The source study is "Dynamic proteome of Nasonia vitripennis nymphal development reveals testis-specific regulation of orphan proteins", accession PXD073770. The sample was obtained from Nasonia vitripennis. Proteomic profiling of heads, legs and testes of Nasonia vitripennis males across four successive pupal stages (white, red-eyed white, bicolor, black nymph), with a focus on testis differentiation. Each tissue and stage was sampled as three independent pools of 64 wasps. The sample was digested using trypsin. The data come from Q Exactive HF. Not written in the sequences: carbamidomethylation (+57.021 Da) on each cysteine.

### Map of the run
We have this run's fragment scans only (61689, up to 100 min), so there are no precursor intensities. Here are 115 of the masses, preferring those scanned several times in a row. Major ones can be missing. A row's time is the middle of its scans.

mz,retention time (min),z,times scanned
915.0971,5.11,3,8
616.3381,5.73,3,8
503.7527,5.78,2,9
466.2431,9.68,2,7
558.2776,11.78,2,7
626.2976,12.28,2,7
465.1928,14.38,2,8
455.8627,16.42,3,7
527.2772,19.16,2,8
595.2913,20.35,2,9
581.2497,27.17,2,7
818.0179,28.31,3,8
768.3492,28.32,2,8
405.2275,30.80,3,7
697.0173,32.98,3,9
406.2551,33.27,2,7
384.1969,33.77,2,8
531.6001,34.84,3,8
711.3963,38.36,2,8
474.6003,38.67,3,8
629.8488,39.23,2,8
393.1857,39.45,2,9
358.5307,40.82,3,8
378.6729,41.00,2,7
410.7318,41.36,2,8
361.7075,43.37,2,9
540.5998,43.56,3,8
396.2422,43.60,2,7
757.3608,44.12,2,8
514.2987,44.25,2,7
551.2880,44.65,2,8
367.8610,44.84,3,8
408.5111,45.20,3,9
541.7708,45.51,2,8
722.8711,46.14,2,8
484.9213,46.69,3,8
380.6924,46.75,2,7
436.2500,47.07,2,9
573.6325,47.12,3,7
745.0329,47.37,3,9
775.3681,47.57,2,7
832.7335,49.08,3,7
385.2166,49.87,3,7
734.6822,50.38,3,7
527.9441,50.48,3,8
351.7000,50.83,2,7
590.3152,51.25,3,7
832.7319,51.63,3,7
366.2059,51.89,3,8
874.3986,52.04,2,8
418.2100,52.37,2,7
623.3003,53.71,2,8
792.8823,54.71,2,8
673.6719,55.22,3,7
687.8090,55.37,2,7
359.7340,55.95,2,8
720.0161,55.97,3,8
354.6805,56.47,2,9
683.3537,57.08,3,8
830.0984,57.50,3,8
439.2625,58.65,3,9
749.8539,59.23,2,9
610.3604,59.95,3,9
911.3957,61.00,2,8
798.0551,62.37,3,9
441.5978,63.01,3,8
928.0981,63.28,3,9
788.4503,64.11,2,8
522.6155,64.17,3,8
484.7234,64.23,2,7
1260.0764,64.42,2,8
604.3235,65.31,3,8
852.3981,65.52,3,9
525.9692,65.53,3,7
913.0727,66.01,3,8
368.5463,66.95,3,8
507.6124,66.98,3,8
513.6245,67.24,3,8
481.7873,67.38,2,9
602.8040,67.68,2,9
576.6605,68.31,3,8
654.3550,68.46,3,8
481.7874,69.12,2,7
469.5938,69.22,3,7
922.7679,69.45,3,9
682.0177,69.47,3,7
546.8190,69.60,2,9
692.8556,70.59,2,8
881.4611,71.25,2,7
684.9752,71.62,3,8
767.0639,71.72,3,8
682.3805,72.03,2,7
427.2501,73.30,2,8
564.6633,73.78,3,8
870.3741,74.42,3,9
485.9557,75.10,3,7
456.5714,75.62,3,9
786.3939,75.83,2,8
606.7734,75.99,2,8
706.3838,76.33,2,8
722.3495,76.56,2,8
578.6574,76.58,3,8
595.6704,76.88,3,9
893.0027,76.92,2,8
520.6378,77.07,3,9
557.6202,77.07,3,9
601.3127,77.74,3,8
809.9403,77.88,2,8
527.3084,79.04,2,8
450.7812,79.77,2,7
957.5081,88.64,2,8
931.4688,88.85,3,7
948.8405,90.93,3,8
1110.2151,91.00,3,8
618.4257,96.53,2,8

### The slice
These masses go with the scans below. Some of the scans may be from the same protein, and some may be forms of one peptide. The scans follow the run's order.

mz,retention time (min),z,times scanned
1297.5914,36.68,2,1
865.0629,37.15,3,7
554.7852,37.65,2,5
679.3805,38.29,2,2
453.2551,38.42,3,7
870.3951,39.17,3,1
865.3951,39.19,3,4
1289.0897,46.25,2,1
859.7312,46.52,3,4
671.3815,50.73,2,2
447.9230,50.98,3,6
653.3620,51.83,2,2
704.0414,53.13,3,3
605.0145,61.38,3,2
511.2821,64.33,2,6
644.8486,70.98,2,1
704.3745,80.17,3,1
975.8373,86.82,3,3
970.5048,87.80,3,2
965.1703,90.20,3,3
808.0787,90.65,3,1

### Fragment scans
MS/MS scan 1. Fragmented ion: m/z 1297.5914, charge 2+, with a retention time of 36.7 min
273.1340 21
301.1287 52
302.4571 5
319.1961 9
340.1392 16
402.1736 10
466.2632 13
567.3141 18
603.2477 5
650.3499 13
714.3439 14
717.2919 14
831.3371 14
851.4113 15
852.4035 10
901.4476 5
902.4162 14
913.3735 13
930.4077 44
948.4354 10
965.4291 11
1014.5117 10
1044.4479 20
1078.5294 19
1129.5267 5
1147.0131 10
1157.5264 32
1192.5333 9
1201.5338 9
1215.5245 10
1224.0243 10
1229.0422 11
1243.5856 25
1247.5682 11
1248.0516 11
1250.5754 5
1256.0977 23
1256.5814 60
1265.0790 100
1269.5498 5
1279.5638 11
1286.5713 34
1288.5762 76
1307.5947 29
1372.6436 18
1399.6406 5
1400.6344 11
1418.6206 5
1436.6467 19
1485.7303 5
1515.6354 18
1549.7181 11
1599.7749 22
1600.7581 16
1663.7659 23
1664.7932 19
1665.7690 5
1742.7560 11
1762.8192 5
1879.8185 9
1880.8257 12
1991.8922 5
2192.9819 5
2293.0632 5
Proposed sequence: HYTSNNNVNIEGGDINHM(+15.99)TFTAK isolated at M+1
Estimated confidence: 99%
Runners-up: -
Protein: Apolipophorins (100120378, A0A7M7G5E8)
Identified fragments: 273.1340 -> a2, 301.1287 -> b2, 319.1961 -> y3, 402.1736 -> b3, 466.2632 -> y4, 567.3141 -> y5, 603.2477 -> b5, 650.3499 -> y6-CH4SO, 714.3439 -> y6, 717.2919 -> b6, 831.3371 -> b7, 851.4113 -> y7, 901.4476 -> y8-CH4SO, 913.3735 -> b8-NH3, 930.4077 -> b8, 948.4354 -> y8-NH3, 965.4291 -> y8, 1044.4479 -> b9, 1078.5294 -> y9, 1129.5267 -> a10, 1147.0131 -> y21 2+, 1157.5264 -> b10, 1215.5245 -> b22-NH3 2+, 1224.0243 -> b22 2+, 1250.5754 -> y11, 1265.0790 -> precursor-CH4SO 2+, 1269.5498 -> b11-NH3, 1286.5713 -> b11, 1288.5762 -> precursor-NH3 2+, 1307.5947 -> y12, 1372.6436 -> y13-CH4SO, 1400.6344 -> b13, 1418.6206 -> y13-H2O, 1436.6467 -> y13, 1485.7303 -> y14-CH4SO, 1515.6354 -> b14, 1549.7181 -> y14, 1599.7749 -> y15-CH4SO, 1663.7659 -> y15, 1742.7560 -> b16, 1762.8192 -> y16, 1879.8185 -> b17, 1880.8257 -> b17 13C, 2293.0632 -> y21

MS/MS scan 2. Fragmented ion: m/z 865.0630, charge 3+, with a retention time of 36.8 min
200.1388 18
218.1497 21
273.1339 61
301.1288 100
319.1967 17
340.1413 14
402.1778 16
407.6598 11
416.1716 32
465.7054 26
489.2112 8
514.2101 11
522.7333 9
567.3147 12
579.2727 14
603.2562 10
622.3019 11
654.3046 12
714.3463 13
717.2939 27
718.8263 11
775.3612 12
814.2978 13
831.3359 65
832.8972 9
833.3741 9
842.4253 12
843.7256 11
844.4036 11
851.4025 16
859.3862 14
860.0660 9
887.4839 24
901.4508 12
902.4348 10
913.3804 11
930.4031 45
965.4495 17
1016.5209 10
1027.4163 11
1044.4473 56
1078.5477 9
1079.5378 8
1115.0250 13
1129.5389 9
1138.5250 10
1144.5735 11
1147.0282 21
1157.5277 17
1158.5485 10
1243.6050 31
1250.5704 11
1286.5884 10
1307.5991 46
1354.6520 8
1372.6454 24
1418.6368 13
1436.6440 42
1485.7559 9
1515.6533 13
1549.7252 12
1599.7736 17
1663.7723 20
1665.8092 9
Proposed sequence: HYTSNNNVNIEGGDINHM(+15.99)TFTAK
Estimated confidence: 99%
Runners-up: -
Protein: Apolipophorins (100120378, A0A7M7G5E8)
Identified fragments: 200.1388 -> y2-H2O, 218.1497 -> y2, 273.1339 -> a2, 301.1288 -> b2, 319.1967 -> y3, 402.1778 -> b3, 407.6598 -> b7-NH3 2+, 416.1716 -> b7 2+, 465.7054 -> b8 2+, 489.2112 -> b4, 514.2101 -> b9-NH3 2+, 522.7333 -> b9 2+, 567.3147 -> y5, 579.2727 -> b10 2+, 603.2562 -> b5, 622.3019 -> y12-CH4SO 2+, 654.3046 -> y12 2+, 714.3463 -> y6, 717.2939 -> b6, 718.8263 -> y13 2+, 775.3612 -> y14 2+, 831.3359 -> b7, 843.7256 -> precursor-CH4SO 3+, 851.4025 -> y7, 859.3862 -> precursor-NH3 3+, 901.4508 -> y8-CH4SO, 913.3804 -> b8-NH3, 930.4031 -> b8, 965.4495 -> y8, 1027.4163 -> b9-NH3, 1044.4473 -> b9, 1115.0250 -> y21-CH4SO 2+, 1129.5389 -> a10, 1138.5250 -> y21-NH3 2+, 1147.0282 -> y21 2+, 1157.5277 -> b10, 1243.6050 -> y12-CH4SO, 1250.5704 -> y11, 1286.5884 -> b11, 1307.5991 -> y12, 1372.6454 -> y13-CH4SO, 1418.6368 -> y13-H2O, 1436.6440 -> y13, 1515.6533 -> b14, 1549.7252 -> y14, 1599.7736 -> y15-CH4SO, 1663.7723 -> y15

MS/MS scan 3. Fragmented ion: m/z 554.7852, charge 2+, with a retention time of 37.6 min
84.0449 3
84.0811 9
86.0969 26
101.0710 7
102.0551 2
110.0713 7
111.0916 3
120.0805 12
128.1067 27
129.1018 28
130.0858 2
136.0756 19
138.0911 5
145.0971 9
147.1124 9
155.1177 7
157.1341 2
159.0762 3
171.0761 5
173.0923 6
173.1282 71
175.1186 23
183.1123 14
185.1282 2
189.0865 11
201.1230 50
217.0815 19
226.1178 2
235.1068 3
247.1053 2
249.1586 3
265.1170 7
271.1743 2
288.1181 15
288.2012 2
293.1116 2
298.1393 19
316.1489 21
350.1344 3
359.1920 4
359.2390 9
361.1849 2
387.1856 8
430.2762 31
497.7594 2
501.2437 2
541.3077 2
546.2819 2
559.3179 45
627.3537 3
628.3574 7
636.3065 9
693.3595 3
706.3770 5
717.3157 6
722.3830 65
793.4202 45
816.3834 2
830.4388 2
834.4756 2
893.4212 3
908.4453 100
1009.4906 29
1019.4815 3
Proposed sequence: VTDAYEAAIR
Estimated confidence: 99%
Runners-up: -
Protein: Apolipophorins (100120378, A0A7M7G5E8)
Identified fragments: 84.0449 -> immonium E-H2O, 86.0969 -> immonium L/I, 102.0551 -> immonium E, 136.0756 -> immonium Y, 157.1341 -> int. AI-CO, 173.1282 -> a2, 175.1186 -> y1, 183.1123 -> b2-H2O, 185.1282 -> int. AI, 189.0865 -> int. TD-CO, 201.1230 -> b2, 217.0815 -> int. TD, 235.1068 -> int. AY, 265.1170 -> int. YE-CO, 271.1743 -> y2-NH3, 288.1181 -> int. TDA, 288.2012 -> y2, 293.1116 -> int. YE, 298.1393 -> b3-H2O, 316.1489 -> b3, 350.1344 -> int. DAY, 359.1920 -> a4, 359.2390 -> y3, 387.1856 -> b4, 430.2762 -> y4, 541.3077 -> y5-H2O, 559.3179 -> y5, 722.3830 -> y6, 793.4202 -> y7, 908.4453 -> y8, 1009.4906 -> y9

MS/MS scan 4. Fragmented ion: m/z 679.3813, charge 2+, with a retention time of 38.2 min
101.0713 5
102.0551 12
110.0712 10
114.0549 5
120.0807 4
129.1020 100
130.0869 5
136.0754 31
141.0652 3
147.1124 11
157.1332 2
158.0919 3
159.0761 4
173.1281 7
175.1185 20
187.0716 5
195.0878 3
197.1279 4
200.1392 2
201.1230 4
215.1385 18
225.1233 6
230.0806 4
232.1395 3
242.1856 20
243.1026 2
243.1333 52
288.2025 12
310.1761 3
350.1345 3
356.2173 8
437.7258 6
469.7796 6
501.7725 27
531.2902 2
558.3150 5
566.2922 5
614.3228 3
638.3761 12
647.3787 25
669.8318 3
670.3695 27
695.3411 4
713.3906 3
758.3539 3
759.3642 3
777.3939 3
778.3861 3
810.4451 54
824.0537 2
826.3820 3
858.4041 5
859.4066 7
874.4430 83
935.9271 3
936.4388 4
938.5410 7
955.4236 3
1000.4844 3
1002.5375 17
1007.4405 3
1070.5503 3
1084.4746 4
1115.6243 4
Proposed sequence: ELIKPVM(+15.99)NELR
Estimated confidence: 99%
Runners-up: -
Protein: Apolipophorins (100120378, A0A7M7G5E8)
Identified fragments: 102.0551 -> a1, 158.0919 -> y1-NH3, 175.1185 -> y1, 197.1279 -> int. PV, 215.1385 -> a2, 225.1233 -> b2-H2O, 242.1856 -> int. IK, 243.1333 -> b2, 288.2025 -> y2, 356.2173 -> b3, 437.7258 -> y7 2+, 501.7725 -> y8 2+, 531.2902 -> y4, 558.3150 -> y9 2+, 614.3228 -> y5-CH4SO, 647.3787 -> precursor-CH4SO 2+, 670.3695 -> precursor-H2O 2+, 713.3906 -> y6-CH4SO, 777.3939 -> y6, 810.4451 -> b7-NH3, 874.4430 -> y7, 938.5410 -> y8-CH4SO, 1002.5375 -> y8, 1070.5503 -> b9, 1115.6243 -> y9

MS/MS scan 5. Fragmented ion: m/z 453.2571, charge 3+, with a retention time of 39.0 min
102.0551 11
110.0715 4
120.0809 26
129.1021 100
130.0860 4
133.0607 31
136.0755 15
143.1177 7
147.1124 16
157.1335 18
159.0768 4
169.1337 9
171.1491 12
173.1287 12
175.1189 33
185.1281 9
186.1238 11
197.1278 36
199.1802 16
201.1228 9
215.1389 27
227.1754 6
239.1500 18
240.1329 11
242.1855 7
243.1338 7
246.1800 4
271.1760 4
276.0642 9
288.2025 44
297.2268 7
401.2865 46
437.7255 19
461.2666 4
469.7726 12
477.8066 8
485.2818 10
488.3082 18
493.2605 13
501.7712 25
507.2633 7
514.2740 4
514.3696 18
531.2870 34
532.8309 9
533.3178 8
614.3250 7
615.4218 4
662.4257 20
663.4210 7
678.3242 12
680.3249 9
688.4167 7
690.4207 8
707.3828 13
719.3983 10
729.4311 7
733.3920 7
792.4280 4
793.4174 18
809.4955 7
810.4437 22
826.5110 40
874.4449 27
Same neutral mass as scan 4, at another charge. The peaks in common include that scan's b2, y1, y2, y4, y7, y7 2+ and y8 2+.
Proposed sequence: ELIKPVM(+15.99)NELR
Estimated confidence: 99%
Runners-up: -
Protein: Apolipophorins (100120378, A0A7M7G5E8)
Identified fragments: 102.0551 -> a1, 175.1189 -> y1, 215.1389 -> a2, 243.1338 -> b2, 271.1760 -> y2-NH3, 288.2025 -> y2, 437.7255 -> y7 2+, 469.7726 -> y8-CH4SO 2+, 493.2605 -> y8-NH3 2+, 501.7712 -> y8 2+, 531.2870 -> y4, 614.3250 -> y5-CH4SO, 662.4257 -> b6-H2O, 678.3242 -> y5, 810.4437 -> b7-NH3, 874.4449 -> y7

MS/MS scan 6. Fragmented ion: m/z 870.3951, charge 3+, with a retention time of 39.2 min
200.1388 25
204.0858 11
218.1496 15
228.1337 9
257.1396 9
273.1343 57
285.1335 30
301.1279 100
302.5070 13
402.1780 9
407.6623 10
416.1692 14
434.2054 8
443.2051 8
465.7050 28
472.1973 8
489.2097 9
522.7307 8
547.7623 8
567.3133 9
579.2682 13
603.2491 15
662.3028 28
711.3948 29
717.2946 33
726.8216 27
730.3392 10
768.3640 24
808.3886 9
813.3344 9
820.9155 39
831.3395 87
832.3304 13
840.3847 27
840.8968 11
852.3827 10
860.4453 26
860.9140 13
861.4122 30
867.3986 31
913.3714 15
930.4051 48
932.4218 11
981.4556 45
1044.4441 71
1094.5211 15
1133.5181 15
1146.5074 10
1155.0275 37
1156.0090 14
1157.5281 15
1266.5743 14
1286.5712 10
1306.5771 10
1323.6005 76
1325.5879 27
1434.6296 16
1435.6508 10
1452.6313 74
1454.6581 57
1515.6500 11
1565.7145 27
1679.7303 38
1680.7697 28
Compared with scan 2, this peptide measures about 16.00 Da heavier. The peaks in common include scan 2's b9, b9 2+, b10, b10 2+, b11, b14, y2 and y5. Moved by the same mass: scan 2's y6 to 730.3392, y7 to 867.3986, y8 to 981.4556, y11 to 1266.5743, y12 to 1323.6005.
Proposed sequence: HYTSNNNVNIEGGDINHM(+31.99)TFTAK
Estimated confidence: 90%
Runners-up: -
Protein: Apolipophorins (100120378, A0A7M7G5E8)
Identified fragments: 200.1388 -> y2-H2O, 218.1496 -> y2, 228.1337 -> int. NI, 273.1343 -> a2, 301.1279 -> b2, 402.1780 -> b3, 407.6623 -> b7-NH3 2+, 416.1692 -> b7 2+, 434.2054 -> y7 2+, 465.7050 -> b8 2+, 489.2097 -> b4, 522.7307 -> b9 2+, 547.7623 -> y9 2+, 567.3133 -> y5, 579.2682 -> b10 2+, 603.2491 -> b5, 662.3028 -> y12 2+, 717.2946 -> b6, 726.8216 -> y13 2+, 730.3392 -> y6, 813.3344 -> b7-H2O, 831.3395 -> b7, 840.3847 -> y15 2+, 867.3986 -> y7, 913.3714 -> b8-NH3, 930.4051 -> b8, 981.4556 -> y8, 1044.4441 -> b9, 1094.5211 -> y9, 1146.5074 -> y21-NH3 2+, 1155.0275 -> y21 2+, 1157.5281 -> b10, 1266.5743 -> y11, 1286.5712 -> b11, 1306.5771 -> y12-NH3, 1323.6005 -> y12, 1325.5879 -> b12-H2O, 1434.6296 -> y13-H2O, 1452.6313 -> y13, 1515.6500 -> b14, 1565.7145 -> y14

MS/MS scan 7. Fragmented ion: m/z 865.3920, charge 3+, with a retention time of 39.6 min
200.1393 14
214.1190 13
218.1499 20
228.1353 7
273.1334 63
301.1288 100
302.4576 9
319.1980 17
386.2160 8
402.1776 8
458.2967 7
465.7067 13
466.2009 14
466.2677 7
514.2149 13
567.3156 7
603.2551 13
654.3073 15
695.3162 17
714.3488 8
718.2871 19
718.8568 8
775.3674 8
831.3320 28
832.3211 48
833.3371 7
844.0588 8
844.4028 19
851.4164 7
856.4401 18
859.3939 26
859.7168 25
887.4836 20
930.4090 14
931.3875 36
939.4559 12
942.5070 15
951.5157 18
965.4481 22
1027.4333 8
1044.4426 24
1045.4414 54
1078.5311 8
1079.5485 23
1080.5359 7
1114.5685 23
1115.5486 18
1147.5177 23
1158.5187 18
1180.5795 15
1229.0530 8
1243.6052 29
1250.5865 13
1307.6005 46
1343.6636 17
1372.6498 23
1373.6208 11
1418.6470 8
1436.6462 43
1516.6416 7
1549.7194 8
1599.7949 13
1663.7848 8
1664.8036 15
Relative to scan 2, this peptide measures about 0.99 Da heavier. Recurring here: scan 2's y8, y11, y12, y12 2+, y13, y14, y14 2+ and y15. Moved by the same mass, divided by the ion's charge: scan 2's b6 to 718.2871, b7 to 832.3211, b8 to 931.3875, b8 2+ to 466.2009, b9 to 1045.4414.
Proposed sequence: HYTSNN(+0.98)NVNIEGGDINHM(+15.99)TFTAK
Estimated confidence: 80%
Runners-up: HYTSNNN(+0.98)VNIEGGDINHM(+15.99)TFTAK (10%); HYTSN(+0.98)NNVNIEGGDINHM(+15.99)TFTAK (5%)
Protein: Apolipophorins (100120378, A0A7M7G5E8)
Identified fragments (best match): 200.1393 -> y2-H2O, 214.1190 -> int. NV, 218.1499 -> y2, 228.1353 -> int. NI, 273.1334 -> a2, 301.1288 -> b2, 319.1980 -> y3, 402.1776 -> b3, 466.2009 -> b8 2+, 466.2677 -> y4, 514.2149 -> b9-H2O 2+, 567.3156 -> y5, 603.2551 -> b5, 654.3073 -> y12 2+, 714.3488 -> y6, 718.2871 -> b6, 775.3674 -> y14 2+, 832.3211 -> b7, 844.0588 -> precursor-CH4SO 3+, 851.4164 -> y7, 859.3939 -> precursor-H2O 3+, 859.7168 -> precursor-NH3 3+, 931.3875 -> b8, 965.4481 -> y8, 1027.4333 -> b9-H2O, 1045.4414 -> b9, 1078.5311 -> y9, 1147.5177 -> y21 2+, 1158.5187 -> b10, 1229.0530 -> y22 2+, 1243.6052 -> y12-CH4SO, 1250.5865 -> y11, 1307.6005 -> y12, 1372.6498 -> y13-CH4SO, 1418.6470 -> y13-H2O, 1436.6462 -> y13, 1516.6416 -> b14, 1549.7194 -> y14, 1663.7848 -> y15

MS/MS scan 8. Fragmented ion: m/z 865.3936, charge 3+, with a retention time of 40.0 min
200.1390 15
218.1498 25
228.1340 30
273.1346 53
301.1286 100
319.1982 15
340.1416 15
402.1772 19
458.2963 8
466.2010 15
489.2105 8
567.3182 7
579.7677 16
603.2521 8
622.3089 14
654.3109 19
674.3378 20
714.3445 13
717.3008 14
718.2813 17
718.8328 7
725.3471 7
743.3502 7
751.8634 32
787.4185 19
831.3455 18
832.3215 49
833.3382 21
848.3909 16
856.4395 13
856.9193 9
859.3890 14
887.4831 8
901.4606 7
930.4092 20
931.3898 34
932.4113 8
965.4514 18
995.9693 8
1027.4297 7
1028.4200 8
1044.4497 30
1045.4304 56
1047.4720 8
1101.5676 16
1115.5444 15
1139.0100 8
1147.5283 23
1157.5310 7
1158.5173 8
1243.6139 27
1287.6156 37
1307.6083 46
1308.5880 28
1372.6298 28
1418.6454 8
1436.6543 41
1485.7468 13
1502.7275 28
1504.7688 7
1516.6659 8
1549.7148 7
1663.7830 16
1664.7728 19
Relative to scan 2, this peptide measures about 0.99 Da heavier. Shared peaks include scan 2's y6, y8, y12, y12 2+, y13, y13 2+, y14 and y15. Shifted by that mass, divided by the ion's charge: scan 2's b6 to 718.2813, b7 to 832.3215, b8 to 931.3898, b8 2+ to 466.2010, b9 to 1045.4304.
Proposed sequence: HYTSNN(+0.98)NVNIEGGDINHM(+15.99)TFTAK
Estimated confidence: 60%
Runners-up: HYTSN(+0.98)NNVNIEGGDINHM(+15.99)TFTAK (25%); HYTSNNN(+0.98)VNIEGGDINHM(+15.99)TFTAK (15%)
Protein: Apolipophorins (100120378, A0A7M7G5E8)
Identified fragments (best match): 200.1390 -> y2-H2O, 218.1498 -> y2, 228.1340 -> int. NI, 273.1346 -> a2, 301.1286 -> b2, 319.1982 -> y3, 402.1772 -> b3, 466.2010 -> b8 2+, 489.2105 -> b4, 567.3182 -> y5, 579.7677 -> b10 2+, 603.2521 -> b5, 622.3089 -> y12-CH4SO 2+, 654.3109 -> y12 2+, 714.3445 -> y6, 718.2813 -> b6, 718.8328 -> y13 2+, 832.3215 -> b7, 859.3890 -> precursor-H2O 3+, 901.4606 -> y8-CH4SO, 931.3898 -> b8, 932.4113 -> b17-NH3 2+, 965.4514 -> y8, 1027.4297 -> b9-H2O, 1028.4200 -> b9-NH3, 1045.4304 -> b9, 1139.0100 -> y21-NH3 2+, 1147.5283 -> y21 2+, 1158.5173 -> b10, 1243.6139 -> y12-CH4SO, 1307.6083 -> y12, 1418.6454 -> y13-H2O, 1436.6543 -> y13, 1549.7148 -> y14, 1663.7830 -> y15, 1664.7728 -> y15 13C

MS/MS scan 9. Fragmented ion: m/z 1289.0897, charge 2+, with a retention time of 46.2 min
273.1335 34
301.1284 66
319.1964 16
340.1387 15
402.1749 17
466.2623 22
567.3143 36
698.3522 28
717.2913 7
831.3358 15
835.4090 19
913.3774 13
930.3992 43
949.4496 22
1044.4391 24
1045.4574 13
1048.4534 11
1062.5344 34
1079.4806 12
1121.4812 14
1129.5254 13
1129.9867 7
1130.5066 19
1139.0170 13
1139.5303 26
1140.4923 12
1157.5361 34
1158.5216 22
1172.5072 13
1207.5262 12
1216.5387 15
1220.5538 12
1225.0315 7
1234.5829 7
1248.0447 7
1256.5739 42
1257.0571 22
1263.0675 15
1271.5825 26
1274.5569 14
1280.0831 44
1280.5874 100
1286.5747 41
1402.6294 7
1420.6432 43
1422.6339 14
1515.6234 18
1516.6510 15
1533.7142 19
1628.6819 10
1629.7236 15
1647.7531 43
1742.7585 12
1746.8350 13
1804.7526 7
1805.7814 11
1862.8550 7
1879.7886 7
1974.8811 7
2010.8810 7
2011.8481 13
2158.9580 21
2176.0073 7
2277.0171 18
Against scan 2, the neutral mass is about 16.00 Da lighter. The peaks in common include that scan's b7, b8, b9, b10, b11, b14, y3 and y5. Moved by the same mass: scan 2's y6 to 698.3522, y7 to 835.4090, y8 to 949.4496, y11 to 1234.5829, y13 to 1420.6432.
Proposed sequence: HYTSNNNVNIEGGDINHMTFTAK
Estimated confidence: 99%
Runners-up: -
Protein: Apolipophorins (100120378, A0A7M7G5E8)
Identified fragments: 273.1335 -> a2, 301.1284 -> b2, 319.1964 -> y3, 402.1749 -> b3, 466.2623 -> y4, 567.3143 -> y5, 698.3522 -> y6, 717.2913 -> b6, 831.3358 -> b7, 835.4090 -> y7, 913.3774 -> b8-NH3, 930.3992 -> b8, 949.4496 -> y8, 1044.4391 -> b9, 1062.5344 -> y9, 1079.4806 -> y20-H2O 2+, 1121.4812 -> b20-NH3 2+, 1129.5254 -> a10, 1129.9867 -> b20 2+, 1130.5066 -> y21-NH3 2+, 1139.0170 -> y21 2+, 1139.5303 -> b10-H2O, 1140.4923 -> b10-NH3, 1157.5361 -> b10, 1207.5262 -> b22-NH3 2+, 1220.5538 -> y22 2+, 1234.5829 -> y11, 1274.5569 -> y12-NH3, 1280.0831 -> precursor-H2O 2+, 1280.5874 -> precursor-NH3 2+, 1286.5747 -> b11, 1402.6294 -> y13-H2O, 1420.6432 -> y13, 1515.6234 -> b14, 1533.7142 -> y14, 1647.7531 -> y15, 1742.7585 -> b16, 1746.8350 -> y16, 1879.7886 -> b17, 2010.8810 -> b18, 2158.9580 -> y20-NH3, 2176.0073 -> y20, 2277.0171 -> y21

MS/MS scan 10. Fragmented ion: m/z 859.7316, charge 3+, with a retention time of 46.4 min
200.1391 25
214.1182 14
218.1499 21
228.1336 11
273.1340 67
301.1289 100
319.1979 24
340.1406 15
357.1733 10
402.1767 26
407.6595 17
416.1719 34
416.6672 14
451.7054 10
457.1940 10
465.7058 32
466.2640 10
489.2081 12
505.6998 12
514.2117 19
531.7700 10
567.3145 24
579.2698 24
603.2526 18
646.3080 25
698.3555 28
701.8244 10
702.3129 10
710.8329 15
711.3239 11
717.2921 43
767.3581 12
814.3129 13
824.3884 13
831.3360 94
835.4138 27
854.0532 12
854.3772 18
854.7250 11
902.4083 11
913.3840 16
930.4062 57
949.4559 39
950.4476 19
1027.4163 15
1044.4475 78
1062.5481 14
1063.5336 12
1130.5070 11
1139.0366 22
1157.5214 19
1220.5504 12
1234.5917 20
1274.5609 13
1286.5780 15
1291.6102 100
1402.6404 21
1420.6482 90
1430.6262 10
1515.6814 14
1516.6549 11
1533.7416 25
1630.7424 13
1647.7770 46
The same neutral mass as scan 9, in a different charge state and at about the same time. Shared peaks include that scan's y8, y9, y11, y13, y14, y15, y21 2+ and y22 2+.
Proposed sequence: HYTSNNNVNIEGGDINHMTFTAK
Estimated confidence: 99%
Runners-up: -
Protein: Apolipophorins (100120378, A0A7M7G5E8)
Identified fragments: 200.1391 -> y2-H2O, 214.1182 -> int. NV, 218.1499 -> y2, 228.1336 -> int. NI, 273.1340 -> a2, 301.1289 -> b2, 319.1979 -> y3, 402.1767 -> b3, 407.6595 -> b7-NH3 2+, 416.1719 -> b7 2+, 457.1940 -> b8-NH3 2+, 465.7058 -> b8 2+, 466.2640 -> y4, 489.2081 -> b4, 514.2117 -> b9-NH3 2+, 531.7700 -> y9 2+, 567.3145 -> y5, 579.2698 -> b10 2+, 603.2526 -> b5, 646.3080 -> y12 2+, 698.3555 -> y6, 701.8244 -> y13-H2O 2+, 702.3129 -> y13-NH3 2+, 710.8329 -> y13 2+, 717.2921 -> b6, 814.3129 -> b7-NH3, 824.3884 -> y15 2+, 831.3360 -> b7, 835.4138 -> y7, 854.0532 -> precursor-NH3 3+, 902.4083 -> a8, 913.3840 -> b8-NH3, 930.4062 -> b8, 949.4559 -> y8, 1027.4163 -> b9-NH3, 1044.4475 -> b9, 1062.5481 -> y9, 1130.5070 -> y21-NH3 2+, 1139.0366 -> y21 2+, 1157.5214 -> b10, 1220.5504 -> y22 2+, 1234.5917 -> y11, 1286.5780 -> b11, 1291.6102 -> y12, 1402.6404 -> y13-H2O, 1420.6482 -> y13, 1533.7416 -> y14, 1630.7424 -> y15-NH3, 1647.7770 -> y15

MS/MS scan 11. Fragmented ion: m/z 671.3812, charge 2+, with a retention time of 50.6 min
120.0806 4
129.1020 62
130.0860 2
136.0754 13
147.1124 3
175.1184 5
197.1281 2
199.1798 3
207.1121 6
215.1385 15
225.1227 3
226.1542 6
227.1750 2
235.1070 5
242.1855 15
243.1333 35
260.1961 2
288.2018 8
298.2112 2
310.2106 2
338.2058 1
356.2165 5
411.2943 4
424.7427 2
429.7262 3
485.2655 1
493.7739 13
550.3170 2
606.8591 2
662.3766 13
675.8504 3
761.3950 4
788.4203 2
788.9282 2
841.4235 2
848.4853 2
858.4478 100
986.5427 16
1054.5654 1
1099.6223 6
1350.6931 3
Compared with scan 4, the neutral mass is about 16.00 Da lighter. Recurring here: scan 4's b2, b3, y1 and y2. Moved by the same mass, divided by the ion's charge: scan 4's b9 to 1054.5654, y6 to 761.3950, y7 to 858.4478, y7 2+ to 429.7262, y8 to 986.5427.
Proposed sequence: ELIKPVMNELR
Estimated confidence: 99%
Runners-up: -
Protein: Apolipophorins (100120378, A0A7M7G5E8)
Identified fragments: 175.1184 -> y1, 197.1281 -> int. PV, 199.1798 -> int. LI-CO, 215.1385 -> a2, 225.1227 -> b2-H2O, 226.1542 -> int. KP, 227.1750 -> int. LI, 242.1855 -> int. IK, 243.1333 -> b2, 288.2018 -> y2, 338.2058 -> b3-H2O, 356.2165 -> b3, 429.7262 -> y7 2+, 485.2655 -> y8-NH3 2+, 493.7739 -> y8 2+, 550.3170 -> y9 2+, 606.8591 -> y10 2+, 662.3766 -> precursor-H2O 2+, 761.3950 -> y6, 841.4235 -> y7-NH3, 858.4478 -> y7, 986.5427 -> y8, 1054.5654 -> b9, 1099.6223 -> y9

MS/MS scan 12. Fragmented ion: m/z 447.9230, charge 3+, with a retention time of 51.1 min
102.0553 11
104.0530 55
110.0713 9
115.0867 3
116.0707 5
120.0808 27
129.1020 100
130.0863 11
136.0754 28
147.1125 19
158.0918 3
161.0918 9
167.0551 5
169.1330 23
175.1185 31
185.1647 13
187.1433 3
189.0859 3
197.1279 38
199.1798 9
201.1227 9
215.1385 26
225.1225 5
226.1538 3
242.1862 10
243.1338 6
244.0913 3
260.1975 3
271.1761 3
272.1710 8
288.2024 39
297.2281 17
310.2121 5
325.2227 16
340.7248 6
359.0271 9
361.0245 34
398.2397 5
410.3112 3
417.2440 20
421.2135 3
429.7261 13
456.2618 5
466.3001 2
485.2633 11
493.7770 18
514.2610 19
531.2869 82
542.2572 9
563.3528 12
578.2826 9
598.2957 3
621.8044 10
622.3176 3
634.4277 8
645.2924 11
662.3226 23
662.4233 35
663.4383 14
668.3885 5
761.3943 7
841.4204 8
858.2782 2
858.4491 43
The same neutral mass as scan 11, in a different charge state and at about the same time. Recurring here: scan 11's b2, y1, y2, y6, y7, y7 2+ and y8 2+.
Proposed sequence: ELIKPVMNELR
Estimated confidence: 99%
Runners-up: -
Protein: Apolipophorins (100120378, A0A7M7G5E8)
Identified fragments: 102.0553 -> a1, 104.0530 -> immonium M, 158.0918 -> y1-NH3, 169.1330 -> int. PV-CO, 175.1185 -> y1, 197.1279 -> int. PV, 215.1385 -> a2, 225.1225 -> b2-H2O, 226.1538 -> int. KP, 242.1862 -> int. IK, 243.1338 -> b2, 244.0913 -> int. NE, 271.1761 -> y2-NH3, 288.2024 -> y2, 325.2227 -> int. KPV, 417.2440 -> y3, 421.2135 -> y7-NH3 2+, 429.7261 -> y7 2+, 456.2618 -> int. KPVM, 466.3001 -> b4-H2O, 485.2633 -> y8-NH3 2+, 493.7770 -> y8 2+, 514.2610 -> y4-NH3, 531.2869 -> y4, 563.3528 -> b5-H2O, 662.3226 -> y5, 662.4233 -> b6-H2O, 761.3943 -> y6, 841.4204 -> y7-NH3, 858.4491 -> y7

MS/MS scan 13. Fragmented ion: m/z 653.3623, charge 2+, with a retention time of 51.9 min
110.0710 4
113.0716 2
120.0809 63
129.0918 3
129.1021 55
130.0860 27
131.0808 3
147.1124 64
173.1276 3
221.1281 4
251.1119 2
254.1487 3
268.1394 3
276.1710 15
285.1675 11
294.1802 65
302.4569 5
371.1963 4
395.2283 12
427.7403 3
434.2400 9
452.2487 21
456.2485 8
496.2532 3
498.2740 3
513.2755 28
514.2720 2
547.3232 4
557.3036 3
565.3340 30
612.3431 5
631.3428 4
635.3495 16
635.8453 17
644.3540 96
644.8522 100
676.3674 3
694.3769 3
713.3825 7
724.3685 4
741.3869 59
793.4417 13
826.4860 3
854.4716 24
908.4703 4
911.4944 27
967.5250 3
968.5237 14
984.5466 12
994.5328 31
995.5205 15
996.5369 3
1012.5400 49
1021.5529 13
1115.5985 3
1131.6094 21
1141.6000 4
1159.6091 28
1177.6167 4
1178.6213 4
Proposed sequence: QRLDVELGTFK
Estimated confidence: 99%
Runners-up: -
Protein: Apolipophorins (100120378, A0A7M7G5E8)
Identified fragments: 120.0809 -> immonium F, 129.1021 -> y1-H2O, 130.0860 -> y1-NH3, 147.1124 -> y1, 268.1394 -> b2-NH3, 276.1710 -> y2-H2O, 285.1675 -> b2, 294.1802 -> y2, 371.1963 -> b6 2+, 395.2283 -> y3, 427.7403 -> b7 2+, 434.2400 -> y4-H2O, 452.2487 -> y4, 456.2485 -> b8 2+, 496.2532 -> b4-NH3, 513.2755 -> b4, 547.3232 -> y5-H2O, 565.3340 -> y5, 612.3431 -> b5, 644.3540 -> precursor-H2O 2+, 644.8522 -> precursor-NH3 2+, 676.3674 -> y6-H2O, 694.3769 -> y6, 724.3685 -> b6-NH3, 741.3869 -> b6, 793.4417 -> y7, 854.4716 -> b7, 908.4703 -> y8, 911.4944 -> b8, 984.5466 -> a9, 994.5328 -> b9-H2O, 995.5205 -> b9-NH3, 1012.5400 -> b9, 1021.5529 -> y9, 1131.6094 -> a10, 1141.6000 -> b10-H2O, 1159.6091 -> b10

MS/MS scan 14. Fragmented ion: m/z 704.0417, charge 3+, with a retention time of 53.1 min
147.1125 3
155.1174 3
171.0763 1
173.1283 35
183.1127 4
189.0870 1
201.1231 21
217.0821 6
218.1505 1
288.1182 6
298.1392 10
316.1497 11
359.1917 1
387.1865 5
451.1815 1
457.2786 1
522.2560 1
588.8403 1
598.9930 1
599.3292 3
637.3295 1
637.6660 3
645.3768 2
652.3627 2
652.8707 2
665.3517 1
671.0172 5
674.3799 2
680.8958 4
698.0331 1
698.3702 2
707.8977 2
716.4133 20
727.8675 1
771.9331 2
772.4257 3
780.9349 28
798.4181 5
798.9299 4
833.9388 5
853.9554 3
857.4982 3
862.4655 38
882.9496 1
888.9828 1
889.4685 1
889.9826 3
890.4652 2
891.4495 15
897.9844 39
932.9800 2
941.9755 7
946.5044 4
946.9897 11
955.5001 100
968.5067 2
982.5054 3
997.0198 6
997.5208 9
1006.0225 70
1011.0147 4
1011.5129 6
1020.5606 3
Relative to scan 3, the neutral mass is about 1001.55 Da heavier. Shared peaks include scan 3's b2, b3 and b4.
Proposed sequence: VTDAYEAAIRYPFRPAAAK
Estimated confidence: 99%
Runners-up: -
Protein: Apolipophorins (100120378, A0A7M7G5E8)
Identified fragments: 147.1125 -> y1, 173.1283 -> a2, 183.1127 -> b2-H2O, 189.0870 -> int. TD-CO, 201.1231 -> b2, 217.0821 -> int. TD, 218.1505 -> y2, 288.1182 -> int. TDA, 298.1392 -> b3-H2O, 316.1497 -> b3, 359.1917 -> a4, 387.1865 -> b4, 451.1815 -> int. TDAY, 457.2786 -> y5, 588.8403 -> y10 2+, 598.9930 -> y16 3+, 645.3768 -> y11 2+, 671.0172 -> y18 3+, 680.8958 -> y12 2+, 698.0331 -> precursor-H2O 3+, 698.3702 -> precursor-NH3 3+, 707.8977 -> y13-NH3 2+, 716.4133 -> y13 2+, 771.9331 -> y14-H2O 2+, 772.4257 -> y14-NH3 2+, 780.9349 -> y14 2+, 853.9554 -> y15-NH3 2+, 857.4982 -> y8, 862.4655 -> y15 2+, 888.9828 -> y16-H2O 2+, 889.4685 -> y16-NH3 2+, 897.9844 -> y16 2+, 946.9897 -> b17 2+, 955.5001 -> y17 2+, 982.5054 -> b18 2+, 997.0198 -> y18-H2O 2+, 997.5208 -> y18-H2O 2+ 13C, 1006.0225 -> y18 2+, 1020.5606 -> y9

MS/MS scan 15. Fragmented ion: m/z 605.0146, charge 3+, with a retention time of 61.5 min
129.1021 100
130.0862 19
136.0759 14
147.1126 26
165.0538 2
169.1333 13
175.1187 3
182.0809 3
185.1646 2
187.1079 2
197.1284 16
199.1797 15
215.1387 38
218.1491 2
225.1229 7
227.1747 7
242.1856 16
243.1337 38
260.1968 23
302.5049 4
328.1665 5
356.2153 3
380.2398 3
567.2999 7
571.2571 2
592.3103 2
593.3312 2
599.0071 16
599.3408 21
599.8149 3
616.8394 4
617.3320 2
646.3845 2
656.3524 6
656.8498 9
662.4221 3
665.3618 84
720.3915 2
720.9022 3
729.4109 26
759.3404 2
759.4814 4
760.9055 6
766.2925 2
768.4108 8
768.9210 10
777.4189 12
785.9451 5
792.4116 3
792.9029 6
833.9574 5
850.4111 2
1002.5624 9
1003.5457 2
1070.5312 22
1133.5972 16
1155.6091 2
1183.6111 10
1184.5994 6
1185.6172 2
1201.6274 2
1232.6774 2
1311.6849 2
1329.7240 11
Against scan 11, this peptide measures about 471.27 Da heavier. Recurring here: scan 11's b2 and b3. Moved by the same mass, divided by the ion's charge: scan 11's y1 to 646.3845 (y5 here), y2 to 759.4814 (y6 here), y6 to 1232.6774 (y10 here), y7 to 1329.7240 (y11 here), y7 2+ to 665.3618 (y11 2+ here).
Proposed sequence: ELIKPVMNELRTELK
Estimated confidence: 99%
Runners-up: -
Protein: Apolipophorins (100120378, A0A7M7G5E8)
Identified fragments: 129.1021 -> y1-H2O, 130.0862 -> y1-NH3, 147.1126 -> y1, 169.1333 -> int. PV-CO, 197.1284 -> int. PV, 199.1797 -> int. LI-CO, 215.1387 -> a2, 225.1229 -> b2-H2O, 227.1747 -> int. LI, 242.1856 -> y2-H2O, 243.1337 -> b2, 260.1968 -> y2, 328.1665 -> int. PVM, 356.2153 -> b3, 380.2398 -> y6 2+, 567.2999 -> y9 2+, 571.2571 -> int. PVMNE, 599.0071 -> precursor-H2O 3+, 599.3408 -> precursor-NH3 3+, 616.8394 -> y10 2+, 646.3845 -> y5, 656.3524 -> y11-H2O 2+, 656.8498 -> y11-NH3 2+, 662.4221 -> b6-H2O, 665.3618 -> y11 2+, 720.3915 -> y12-H2O 2+, 720.9022 -> y12-NH3 2+, 729.4109 -> y12 2+, 759.4814 -> y6, 768.4108 -> b13-H2O 2+, 768.9210 -> b13-NH3 2+, 777.4189 -> b13 2+, 785.9451 -> y13 2+, 833.9574 -> b14 2+, 1002.5624 -> y8, 1133.5972 -> y9, 1232.6774 -> y10, 1311.6849 -> y11-H2O, 1329.7240 -> y11

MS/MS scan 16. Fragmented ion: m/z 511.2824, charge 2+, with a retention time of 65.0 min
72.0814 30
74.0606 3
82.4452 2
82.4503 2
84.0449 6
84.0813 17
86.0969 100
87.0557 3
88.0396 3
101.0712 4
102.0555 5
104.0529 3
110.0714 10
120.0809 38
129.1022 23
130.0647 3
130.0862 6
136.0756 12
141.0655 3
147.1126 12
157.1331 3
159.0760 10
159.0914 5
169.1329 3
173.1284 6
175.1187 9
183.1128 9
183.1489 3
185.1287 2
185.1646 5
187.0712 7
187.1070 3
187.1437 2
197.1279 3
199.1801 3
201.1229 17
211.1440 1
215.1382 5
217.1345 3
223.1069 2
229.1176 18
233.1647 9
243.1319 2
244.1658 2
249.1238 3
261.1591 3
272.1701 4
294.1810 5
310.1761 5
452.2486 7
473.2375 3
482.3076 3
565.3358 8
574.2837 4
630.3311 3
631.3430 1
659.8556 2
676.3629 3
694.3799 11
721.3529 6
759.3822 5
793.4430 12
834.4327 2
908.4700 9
Against scan 13, this peptide measures about 284.16 Da lighter. The peaks in common include scan 13's y1, y2, y4, y5, y6, y7 and y8. Shifted by that mass: scan 13's b4 to 229.1176 (b2 here).
Proposed sequence: LDVELGTFK
Estimated confidence: 99%
Runners-up: -
Protein: Apolipophorins (100120378, A0A7M7G5E8)
Identified fragments: 72.0814 -> immonium V, 74.0606 -> immonium T, 84.0449 -> immonium E-H2O, 84.0813 -> immonium K-NH3, 86.0969 -> immonium L/I, 88.0396 -> immonium D, 102.0555 -> immonium E, 120.0809 -> immonium F, 129.1022 -> y1-H2O, 130.0862 -> y1-NH3, 141.0655 -> int. GT-H2O, 147.1126 -> y1, 159.0760 -> int. GT, 201.1229 -> a2, 215.1382 -> int. EL-CO, 229.1176 -> b2, 243.1319 -> int. EL, 249.1238 -> int. TF, 294.1810 -> y2, 310.1761 -> b3-H2O, 452.2486 -> y4, 565.3358 -> y5, 676.3629 -> y6-H2O, 694.3799 -> y6, 793.4430 -> y7, 908.4700 -> y8

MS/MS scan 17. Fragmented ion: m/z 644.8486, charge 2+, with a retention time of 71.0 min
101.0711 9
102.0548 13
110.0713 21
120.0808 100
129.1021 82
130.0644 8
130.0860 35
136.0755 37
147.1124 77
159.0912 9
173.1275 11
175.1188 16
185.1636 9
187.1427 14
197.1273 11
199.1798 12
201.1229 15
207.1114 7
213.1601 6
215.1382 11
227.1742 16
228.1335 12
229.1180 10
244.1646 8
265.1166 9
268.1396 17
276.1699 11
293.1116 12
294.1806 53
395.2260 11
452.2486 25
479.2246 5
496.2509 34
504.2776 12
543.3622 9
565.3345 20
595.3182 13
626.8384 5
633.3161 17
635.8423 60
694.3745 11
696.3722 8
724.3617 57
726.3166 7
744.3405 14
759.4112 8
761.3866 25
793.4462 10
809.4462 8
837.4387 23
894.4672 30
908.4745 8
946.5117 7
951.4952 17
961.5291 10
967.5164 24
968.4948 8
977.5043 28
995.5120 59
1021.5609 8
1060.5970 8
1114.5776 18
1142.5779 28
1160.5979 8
Compared with scan 13, the neutral mass is about 17.03 Da lighter. The peaks in common include scan 13's y2, y3, y4, y5, y6, y7, y8 and y9. Shifted by that mass: that scan's b2 to 268.1396, b4 to 496.2509, b5 to 595.3182, b6 to 724.3617, b7 to 837.4387.
Proposed sequence: (-17.03)-QRLDVELGTFK
Estimated confidence: 99%
Runners-up: -
Protein: Apolipophorins (100120378, A0A7M7G5E8)
Identified fragments: 101.0711 -> immonium Q, 102.0548 -> immonium E, 120.0808 -> immonium F, 129.1021 -> y1-H2O, 130.0860 -> y1-NH3, 147.1124 -> y1, 201.1229 -> int. LD-CO, 229.1180 -> int. LD, 268.1396 -> b2, 276.1699 -> y2-H2O, 294.1806 -> y2, 395.2260 -> y3, 452.2486 -> y4, 479.2246 -> b4-NH3, 496.2509 -> b4, 565.3345 -> y5, 595.3182 -> b5, 635.8423 -> precursor-H2O 2+, 694.3745 -> y6, 724.3617 -> b6, 793.4462 -> y7, 809.4462 -> a7, 837.4387 -> b7, 894.4672 -> b8, 908.4745 -> y8, 967.5164 -> a9, 977.5043 -> b9-H2O, 995.5120 -> b9, 1021.5609 -> y9, 1142.5779 -> b10

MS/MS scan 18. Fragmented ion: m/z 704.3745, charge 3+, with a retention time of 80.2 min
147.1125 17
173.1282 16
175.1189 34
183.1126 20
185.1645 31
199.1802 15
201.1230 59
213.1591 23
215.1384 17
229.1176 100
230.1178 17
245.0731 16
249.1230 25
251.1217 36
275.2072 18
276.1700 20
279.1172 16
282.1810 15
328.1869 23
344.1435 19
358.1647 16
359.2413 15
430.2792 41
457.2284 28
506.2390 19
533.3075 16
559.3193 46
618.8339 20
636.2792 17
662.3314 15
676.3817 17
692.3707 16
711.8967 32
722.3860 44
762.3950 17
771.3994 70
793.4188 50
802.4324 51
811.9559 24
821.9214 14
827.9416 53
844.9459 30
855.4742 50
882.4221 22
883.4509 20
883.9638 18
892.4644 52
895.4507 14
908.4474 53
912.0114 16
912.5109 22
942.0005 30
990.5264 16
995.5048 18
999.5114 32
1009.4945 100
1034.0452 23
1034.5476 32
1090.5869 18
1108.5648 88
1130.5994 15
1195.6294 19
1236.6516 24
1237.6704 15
Relative to scan 3, the neutral mass is about 1002.55 Da heavier. Recurring here: scan 3's y1, y3, y4, y5, y6, y7, y8 and y9.
Proposed sequence: LDVELGTFKVTDAYEAAIR
Estimated confidence: 99%
Runners-up: -
Protein: Apolipophorins (100120378, A0A7M7G5E8)
Identified fragments: 175.1189 -> y1, 201.1230 -> a2, 229.1176 -> b2, 249.1230 -> int. TF, 276.1700 -> int. FK, 328.1869 -> b3, 344.1435 -> int. DVE, 359.2413 -> y3, 430.2792 -> y4, 457.2284 -> b4, 559.3193 -> y5, 618.8339 -> y11 2+, 692.3707 -> y12 2+, 722.3860 -> y6, 762.3950 -> y14-H2O 2+, 771.3994 -> y14 2+, 793.4188 -> y7, 827.9416 -> y15 2+, 883.4509 -> y16-H2O 2+, 892.4644 -> y16 2+, 908.4474 -> y8, 942.0005 -> y17 2+, 999.5114 -> y18 2+, 1009.4945 -> y9, 1108.5648 -> y10, 1236.6516 -> y11

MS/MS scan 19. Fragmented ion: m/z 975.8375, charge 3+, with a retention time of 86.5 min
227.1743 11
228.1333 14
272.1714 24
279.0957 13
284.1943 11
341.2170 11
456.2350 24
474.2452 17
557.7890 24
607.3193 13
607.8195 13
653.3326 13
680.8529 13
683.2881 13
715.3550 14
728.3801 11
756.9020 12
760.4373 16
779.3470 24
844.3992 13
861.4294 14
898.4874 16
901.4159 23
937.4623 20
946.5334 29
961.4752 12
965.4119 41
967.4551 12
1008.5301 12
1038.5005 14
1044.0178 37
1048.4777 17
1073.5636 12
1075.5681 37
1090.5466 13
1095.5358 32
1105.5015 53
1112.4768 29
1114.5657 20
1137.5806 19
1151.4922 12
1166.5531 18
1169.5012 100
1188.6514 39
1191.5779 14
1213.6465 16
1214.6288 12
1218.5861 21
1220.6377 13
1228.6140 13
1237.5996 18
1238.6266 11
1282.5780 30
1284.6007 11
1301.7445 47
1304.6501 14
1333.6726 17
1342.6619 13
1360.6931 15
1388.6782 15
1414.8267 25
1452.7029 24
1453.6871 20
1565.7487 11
Proposed sequence: TELKQQGITDVFIGLIGFGEGM(+15.99)TW(+15.99)PR
Estimated confidence: 75%
Runners-up: -
Protein: Apolipophorins (100120378, A0A7M7G5E8), if the peptide is right
Identified fragments: 272.1714 -> y2, 284.1943 -> int. IGL, 341.2170 -> int. GLIG, 456.2350 -> y3-H2O, 474.2452 -> y3, 557.7890 -> b10 2+, 607.3193 -> b11 2+, 607.8195 -> b11 2+ 13C, 680.8529 -> b12 2+, 728.3801 -> b6, 756.9020 -> b14-H2O 2+, 779.3470 -> y6, 898.4874 -> b8, 901.4159 -> y8-CH4SO, 965.4119 -> y8, 1048.4777 -> y9-CH4SO, 1090.5466 -> y20-H2O 2+, 1105.5015 -> y10-CH4SO, 1112.4768 -> y9, 1114.5657 -> b10, 1151.4922 -> y10-H2O, 1169.5012 -> y10, 1213.6465 -> b11, 1218.5861 -> y22-H2O 2+, 1282.5780 -> y11, 1360.6931 -> b12, 1452.7029 -> y13, 1565.7487 -> y14

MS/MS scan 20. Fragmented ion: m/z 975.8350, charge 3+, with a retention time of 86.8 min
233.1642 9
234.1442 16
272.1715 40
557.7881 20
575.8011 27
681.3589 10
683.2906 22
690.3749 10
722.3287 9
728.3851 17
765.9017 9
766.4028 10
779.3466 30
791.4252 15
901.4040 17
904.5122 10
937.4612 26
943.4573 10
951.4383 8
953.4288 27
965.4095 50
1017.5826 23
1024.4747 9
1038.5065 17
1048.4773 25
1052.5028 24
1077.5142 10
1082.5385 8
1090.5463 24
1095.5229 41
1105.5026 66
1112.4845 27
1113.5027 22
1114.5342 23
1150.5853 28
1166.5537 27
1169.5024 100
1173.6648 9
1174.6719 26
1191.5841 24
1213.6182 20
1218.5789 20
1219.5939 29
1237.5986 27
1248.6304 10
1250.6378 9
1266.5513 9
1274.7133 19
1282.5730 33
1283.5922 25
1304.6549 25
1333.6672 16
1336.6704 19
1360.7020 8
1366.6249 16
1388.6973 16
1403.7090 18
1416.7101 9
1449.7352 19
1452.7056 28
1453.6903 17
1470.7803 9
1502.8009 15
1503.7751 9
Proposed sequence: TELKQQGITDVFIGLIGFGEGM(+15.99)TW(+15.99)PR
Estimated confidence: 75%
Runners-up: -
Protein: Apolipophorins (100120378, A0A7M7G5E8), if the peptide is right
Identified fragments: 272.1715 -> y2, 557.7881 -> b10 2+, 722.3287 -> y5, 728.3851 -> b6, 765.9017 -> b14 2+, 766.4028 -> b14 2+ 13C, 779.3466 -> y6, 965.4095 -> y8, 1048.4773 -> y9-CH4SO, 1090.5463 -> y20-H2O 2+, 1105.5026 -> y10-CH4SO, 1112.4845 -> y9, 1169.5024 -> y10, 1213.6182 -> b11, 1218.5789 -> y22-H2O 2+, 1282.5730 -> y11, 1360.7020 -> b12, 1388.6973 -> y13-CH4SO, 1403.7090 -> y25-H2O 2+, 1452.7056 -> y13

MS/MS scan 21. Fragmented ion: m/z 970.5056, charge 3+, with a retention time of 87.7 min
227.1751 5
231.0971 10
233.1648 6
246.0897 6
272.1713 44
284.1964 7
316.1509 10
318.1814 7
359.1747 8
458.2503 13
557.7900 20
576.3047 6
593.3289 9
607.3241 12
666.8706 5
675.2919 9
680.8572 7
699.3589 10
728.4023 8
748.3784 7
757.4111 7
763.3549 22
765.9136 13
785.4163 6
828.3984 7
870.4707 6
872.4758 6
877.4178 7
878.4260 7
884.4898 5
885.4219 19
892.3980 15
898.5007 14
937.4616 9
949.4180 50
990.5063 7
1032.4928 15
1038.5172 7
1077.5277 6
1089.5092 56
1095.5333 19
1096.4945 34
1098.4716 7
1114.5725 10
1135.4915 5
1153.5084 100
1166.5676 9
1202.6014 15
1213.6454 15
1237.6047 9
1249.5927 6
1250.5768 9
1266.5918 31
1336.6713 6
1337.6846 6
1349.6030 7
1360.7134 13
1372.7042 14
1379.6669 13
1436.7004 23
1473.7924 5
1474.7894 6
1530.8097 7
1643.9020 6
Proposed sequence: TELKQQGITDVFIGLIGFGEGM(+15.99)TWPR
Estimated confidence: 90%
Runners-up: -
Protein: Apolipophorins (100120378, A0A7M7G5E8)
Identified fragments: 227.1751 -> int. LI, 231.0971 -> b2, 272.1713 -> y2, 284.1964 -> int. IGL, 318.1814 -> int. FIG, 458.2503 -> y3, 557.7900 -> b10 2+, 607.3241 -> b11 2+, 680.8572 -> b12 2+, 699.3589 -> y6-CH4SO, 763.3549 -> y6, 765.9136 -> b14 2+, 785.4163 -> b7, 828.3984 -> y7-CH4SO, 885.4219 -> y8-CH4SO, 892.3980 -> y7, 898.5007 -> b8, 949.4180 -> y8, 1032.4928 -> y9-CH4SO, 1089.5092 -> y10-CH4SO, 1096.4945 -> y9, 1114.5725 -> b10, 1135.4915 -> y10-H2O, 1153.5084 -> y10, 1202.6014 -> y11-CH4SO, 1213.6454 -> b11, 1266.5918 -> y11, 1360.7134 -> b12, 1372.7042 -> y13-CH4SO, 1379.6669 -> y12, 1436.7004 -> y13, 1473.7924 -> b13, 1474.7894 -> b13 13C, 1530.8097 -> b14, 1643.9020 -> b15
Apparently also in the isolation window: SVEMLEQMIETGMNVAR, 2+, precursor 969.46. Ions: 316.1509 -> b3, 748.3784 -> y7, 877.4178 -> y8, 990.5063 -> y9

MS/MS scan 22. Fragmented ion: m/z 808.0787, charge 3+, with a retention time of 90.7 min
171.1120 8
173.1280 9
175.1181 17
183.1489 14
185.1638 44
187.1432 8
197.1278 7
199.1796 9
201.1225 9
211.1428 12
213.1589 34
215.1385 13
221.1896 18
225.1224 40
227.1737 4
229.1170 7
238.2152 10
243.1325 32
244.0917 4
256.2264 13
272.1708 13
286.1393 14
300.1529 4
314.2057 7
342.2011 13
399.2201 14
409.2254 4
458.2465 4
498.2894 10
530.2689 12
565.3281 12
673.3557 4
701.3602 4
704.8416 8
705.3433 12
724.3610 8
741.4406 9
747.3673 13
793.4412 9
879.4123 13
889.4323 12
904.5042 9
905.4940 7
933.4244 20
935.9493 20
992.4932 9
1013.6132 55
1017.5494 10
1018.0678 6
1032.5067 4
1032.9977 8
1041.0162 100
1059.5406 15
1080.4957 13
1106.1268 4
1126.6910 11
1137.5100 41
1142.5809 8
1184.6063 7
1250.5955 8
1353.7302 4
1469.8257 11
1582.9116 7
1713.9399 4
Proposed sequence: QQGITDVFIGLIGFGEGMTWPR
Estimated confidence: 90%
Runners-up: -
Protein: Apolipophorins (100120378, A0A7M7G5E8)
Identified fragments: 175.1181 -> y1, 272.1708 -> y2, 409.2254 -> b4-H2O, 458.2465 -> y3, 724.3610 -> b7-H2O, 747.3673 -> y6, 889.4323 -> b8, 933.4244 -> y8, 1059.5406 -> b10, 1080.4957 -> y9, 1137.5100 -> y10, 1250.5955 -> y11
Apparently also in the isolation window: LVVDAVLMLDDLLPLNMIGIKK, 3+, precursor 808.47. Ions: 213.1589 -> b2, 498.2894 -> b5, 1013.6132 -> y9, 1126.6910 -> y10, 1469.8257 -> y13, 1582.9116 -> y14

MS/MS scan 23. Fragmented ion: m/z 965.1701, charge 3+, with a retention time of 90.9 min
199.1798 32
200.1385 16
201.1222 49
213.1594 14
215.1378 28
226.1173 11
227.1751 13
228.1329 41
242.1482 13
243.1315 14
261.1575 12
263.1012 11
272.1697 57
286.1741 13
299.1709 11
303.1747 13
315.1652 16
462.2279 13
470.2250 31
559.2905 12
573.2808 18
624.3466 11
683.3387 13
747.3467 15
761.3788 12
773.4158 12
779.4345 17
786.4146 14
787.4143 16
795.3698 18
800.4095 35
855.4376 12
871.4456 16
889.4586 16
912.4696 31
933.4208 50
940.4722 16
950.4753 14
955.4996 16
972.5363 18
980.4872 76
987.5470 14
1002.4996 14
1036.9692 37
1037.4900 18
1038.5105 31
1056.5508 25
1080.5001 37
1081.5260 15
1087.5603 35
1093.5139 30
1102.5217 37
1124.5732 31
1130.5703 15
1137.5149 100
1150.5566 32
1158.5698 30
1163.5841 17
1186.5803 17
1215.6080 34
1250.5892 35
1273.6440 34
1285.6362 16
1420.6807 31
Against scan 21, the neutral mass is about 16.01 Da lighter. The peaks in common include scan 21's y2. Shifted by that mass: scan 21's y6 to 747.3467, y8 to 933.4208, y9 to 1080.5001, y10 to 1137.5149, y11 to 1250.5892.
Proposed sequence: TELKQQGITDVFIGLIGFGEGMTWPR
Estimated confidence: 90%
Runners-up: -
Protein: Apolipophorins (100120378, A0A7M7G5E8)
Identified fragments: 228.1329 -> b4-NH3 2+, 272.1697 -> y2, 299.1709 -> int. QGI, 559.2905 -> y4, 747.3467 -> y6, 933.4208 -> y8, 972.5363 -> b18-NH3 2+, 1080.5001 -> y9, 1137.5149 -> y10, 1250.5892 -> y11, 1420.6807 -> y13

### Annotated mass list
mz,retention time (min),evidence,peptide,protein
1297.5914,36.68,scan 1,HYTSNNNVNIEGGDINHM(+15.99)TFTAK isolated at M+1,Apolipophorins (A0A7M7G5E8)
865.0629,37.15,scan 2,HYTSNNNVNIEGGDINHM(+15.99)TFTAK,Apolipophorins (A0A7M7G5E8)
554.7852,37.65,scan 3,VTDAYEAAIR,Apolipophorins (A0A7M7G5E8)
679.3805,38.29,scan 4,ELIKPVM(+15.99)NELR,Apolipophorins (A0A7M7G5E8)
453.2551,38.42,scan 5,ELIKPVM(+15.99)NELR,Apolipophorins (A0A7M7G5E8)
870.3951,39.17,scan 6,HYTSNNNVNIEGGDINHM(+31.99)TFTAK,Apolipophorins (A0A7M7G5E8)
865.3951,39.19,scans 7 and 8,HYTSNN(+0.98)NVNIEGGDINHM(+15.99)TFTAK (site uncertain),Apolipophorins (A0A7M7G5E8)
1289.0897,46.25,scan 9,HYTSNNNVNIEGGDINHMTFTAK,Apolipophorins (A0A7M7G5E8)
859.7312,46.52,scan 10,HYTSNNNVNIEGGDINHMTFTAK,Apolipophorins (A0A7M7G5E8)
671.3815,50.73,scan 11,ELIKPVMNELR,Apolipophorins (A0A7M7G5E8)
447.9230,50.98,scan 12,ELIKPVMNELR,Apolipophorins (A0A7M7G5E8)
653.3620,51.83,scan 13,QRLDVELGTFK,Apolipophorins (A0A7M7G5E8)
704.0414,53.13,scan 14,VTDAYEAAIRYPFRPAAAK,Apolipophorins (A0A7M7G5E8)
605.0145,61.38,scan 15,ELIKPVMNELRTELK,Apolipophorins (A0A7M7G5E8)
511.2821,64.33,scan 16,LDVELGTFK,Apolipophorins (A0A7M7G5E8)
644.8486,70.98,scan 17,(-17.03)-QRLDVELGTFK,Apolipophorins (A0A7M7G5E8)
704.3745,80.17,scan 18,LDVELGTFKVTDAYEAAIR,Apolipophorins (A0A7M7G5E8)
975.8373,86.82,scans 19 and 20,TELKQQGITDVFIGLIGFGEGM(+15.99)TW(+15.99)PR (uncertain),"Apolipophorins (A0A7M7G5E8), if the peptide is right"
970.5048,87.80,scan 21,TELKQQGITDVFIGLIGFGEGM(+15.99)TWPR,Apolipophorins (A0A7M7G5E8)
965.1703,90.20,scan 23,TELKQQGITDVFIGLIGFGEGMTWPR,Apolipophorins (A0A7M7G5E8)
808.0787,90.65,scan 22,QQGITDVFIGLIGFGEGMTWPR,Apolipophorins (A0A7M7G5E8)

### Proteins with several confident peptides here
- Scans 1, 2, 3, 4, 5, 6, 7, 8, 9, 10, 11, 12, 13, 14, 15, 16, 17, 18, 21, 22 and 23: 10 peptides of Apolipophorins (100120378, A0A7M7G5E8). These scans cover residues 3096-3155 and 3180-3209 of its 3385 residues. Scans 19 and 20 may belong here too.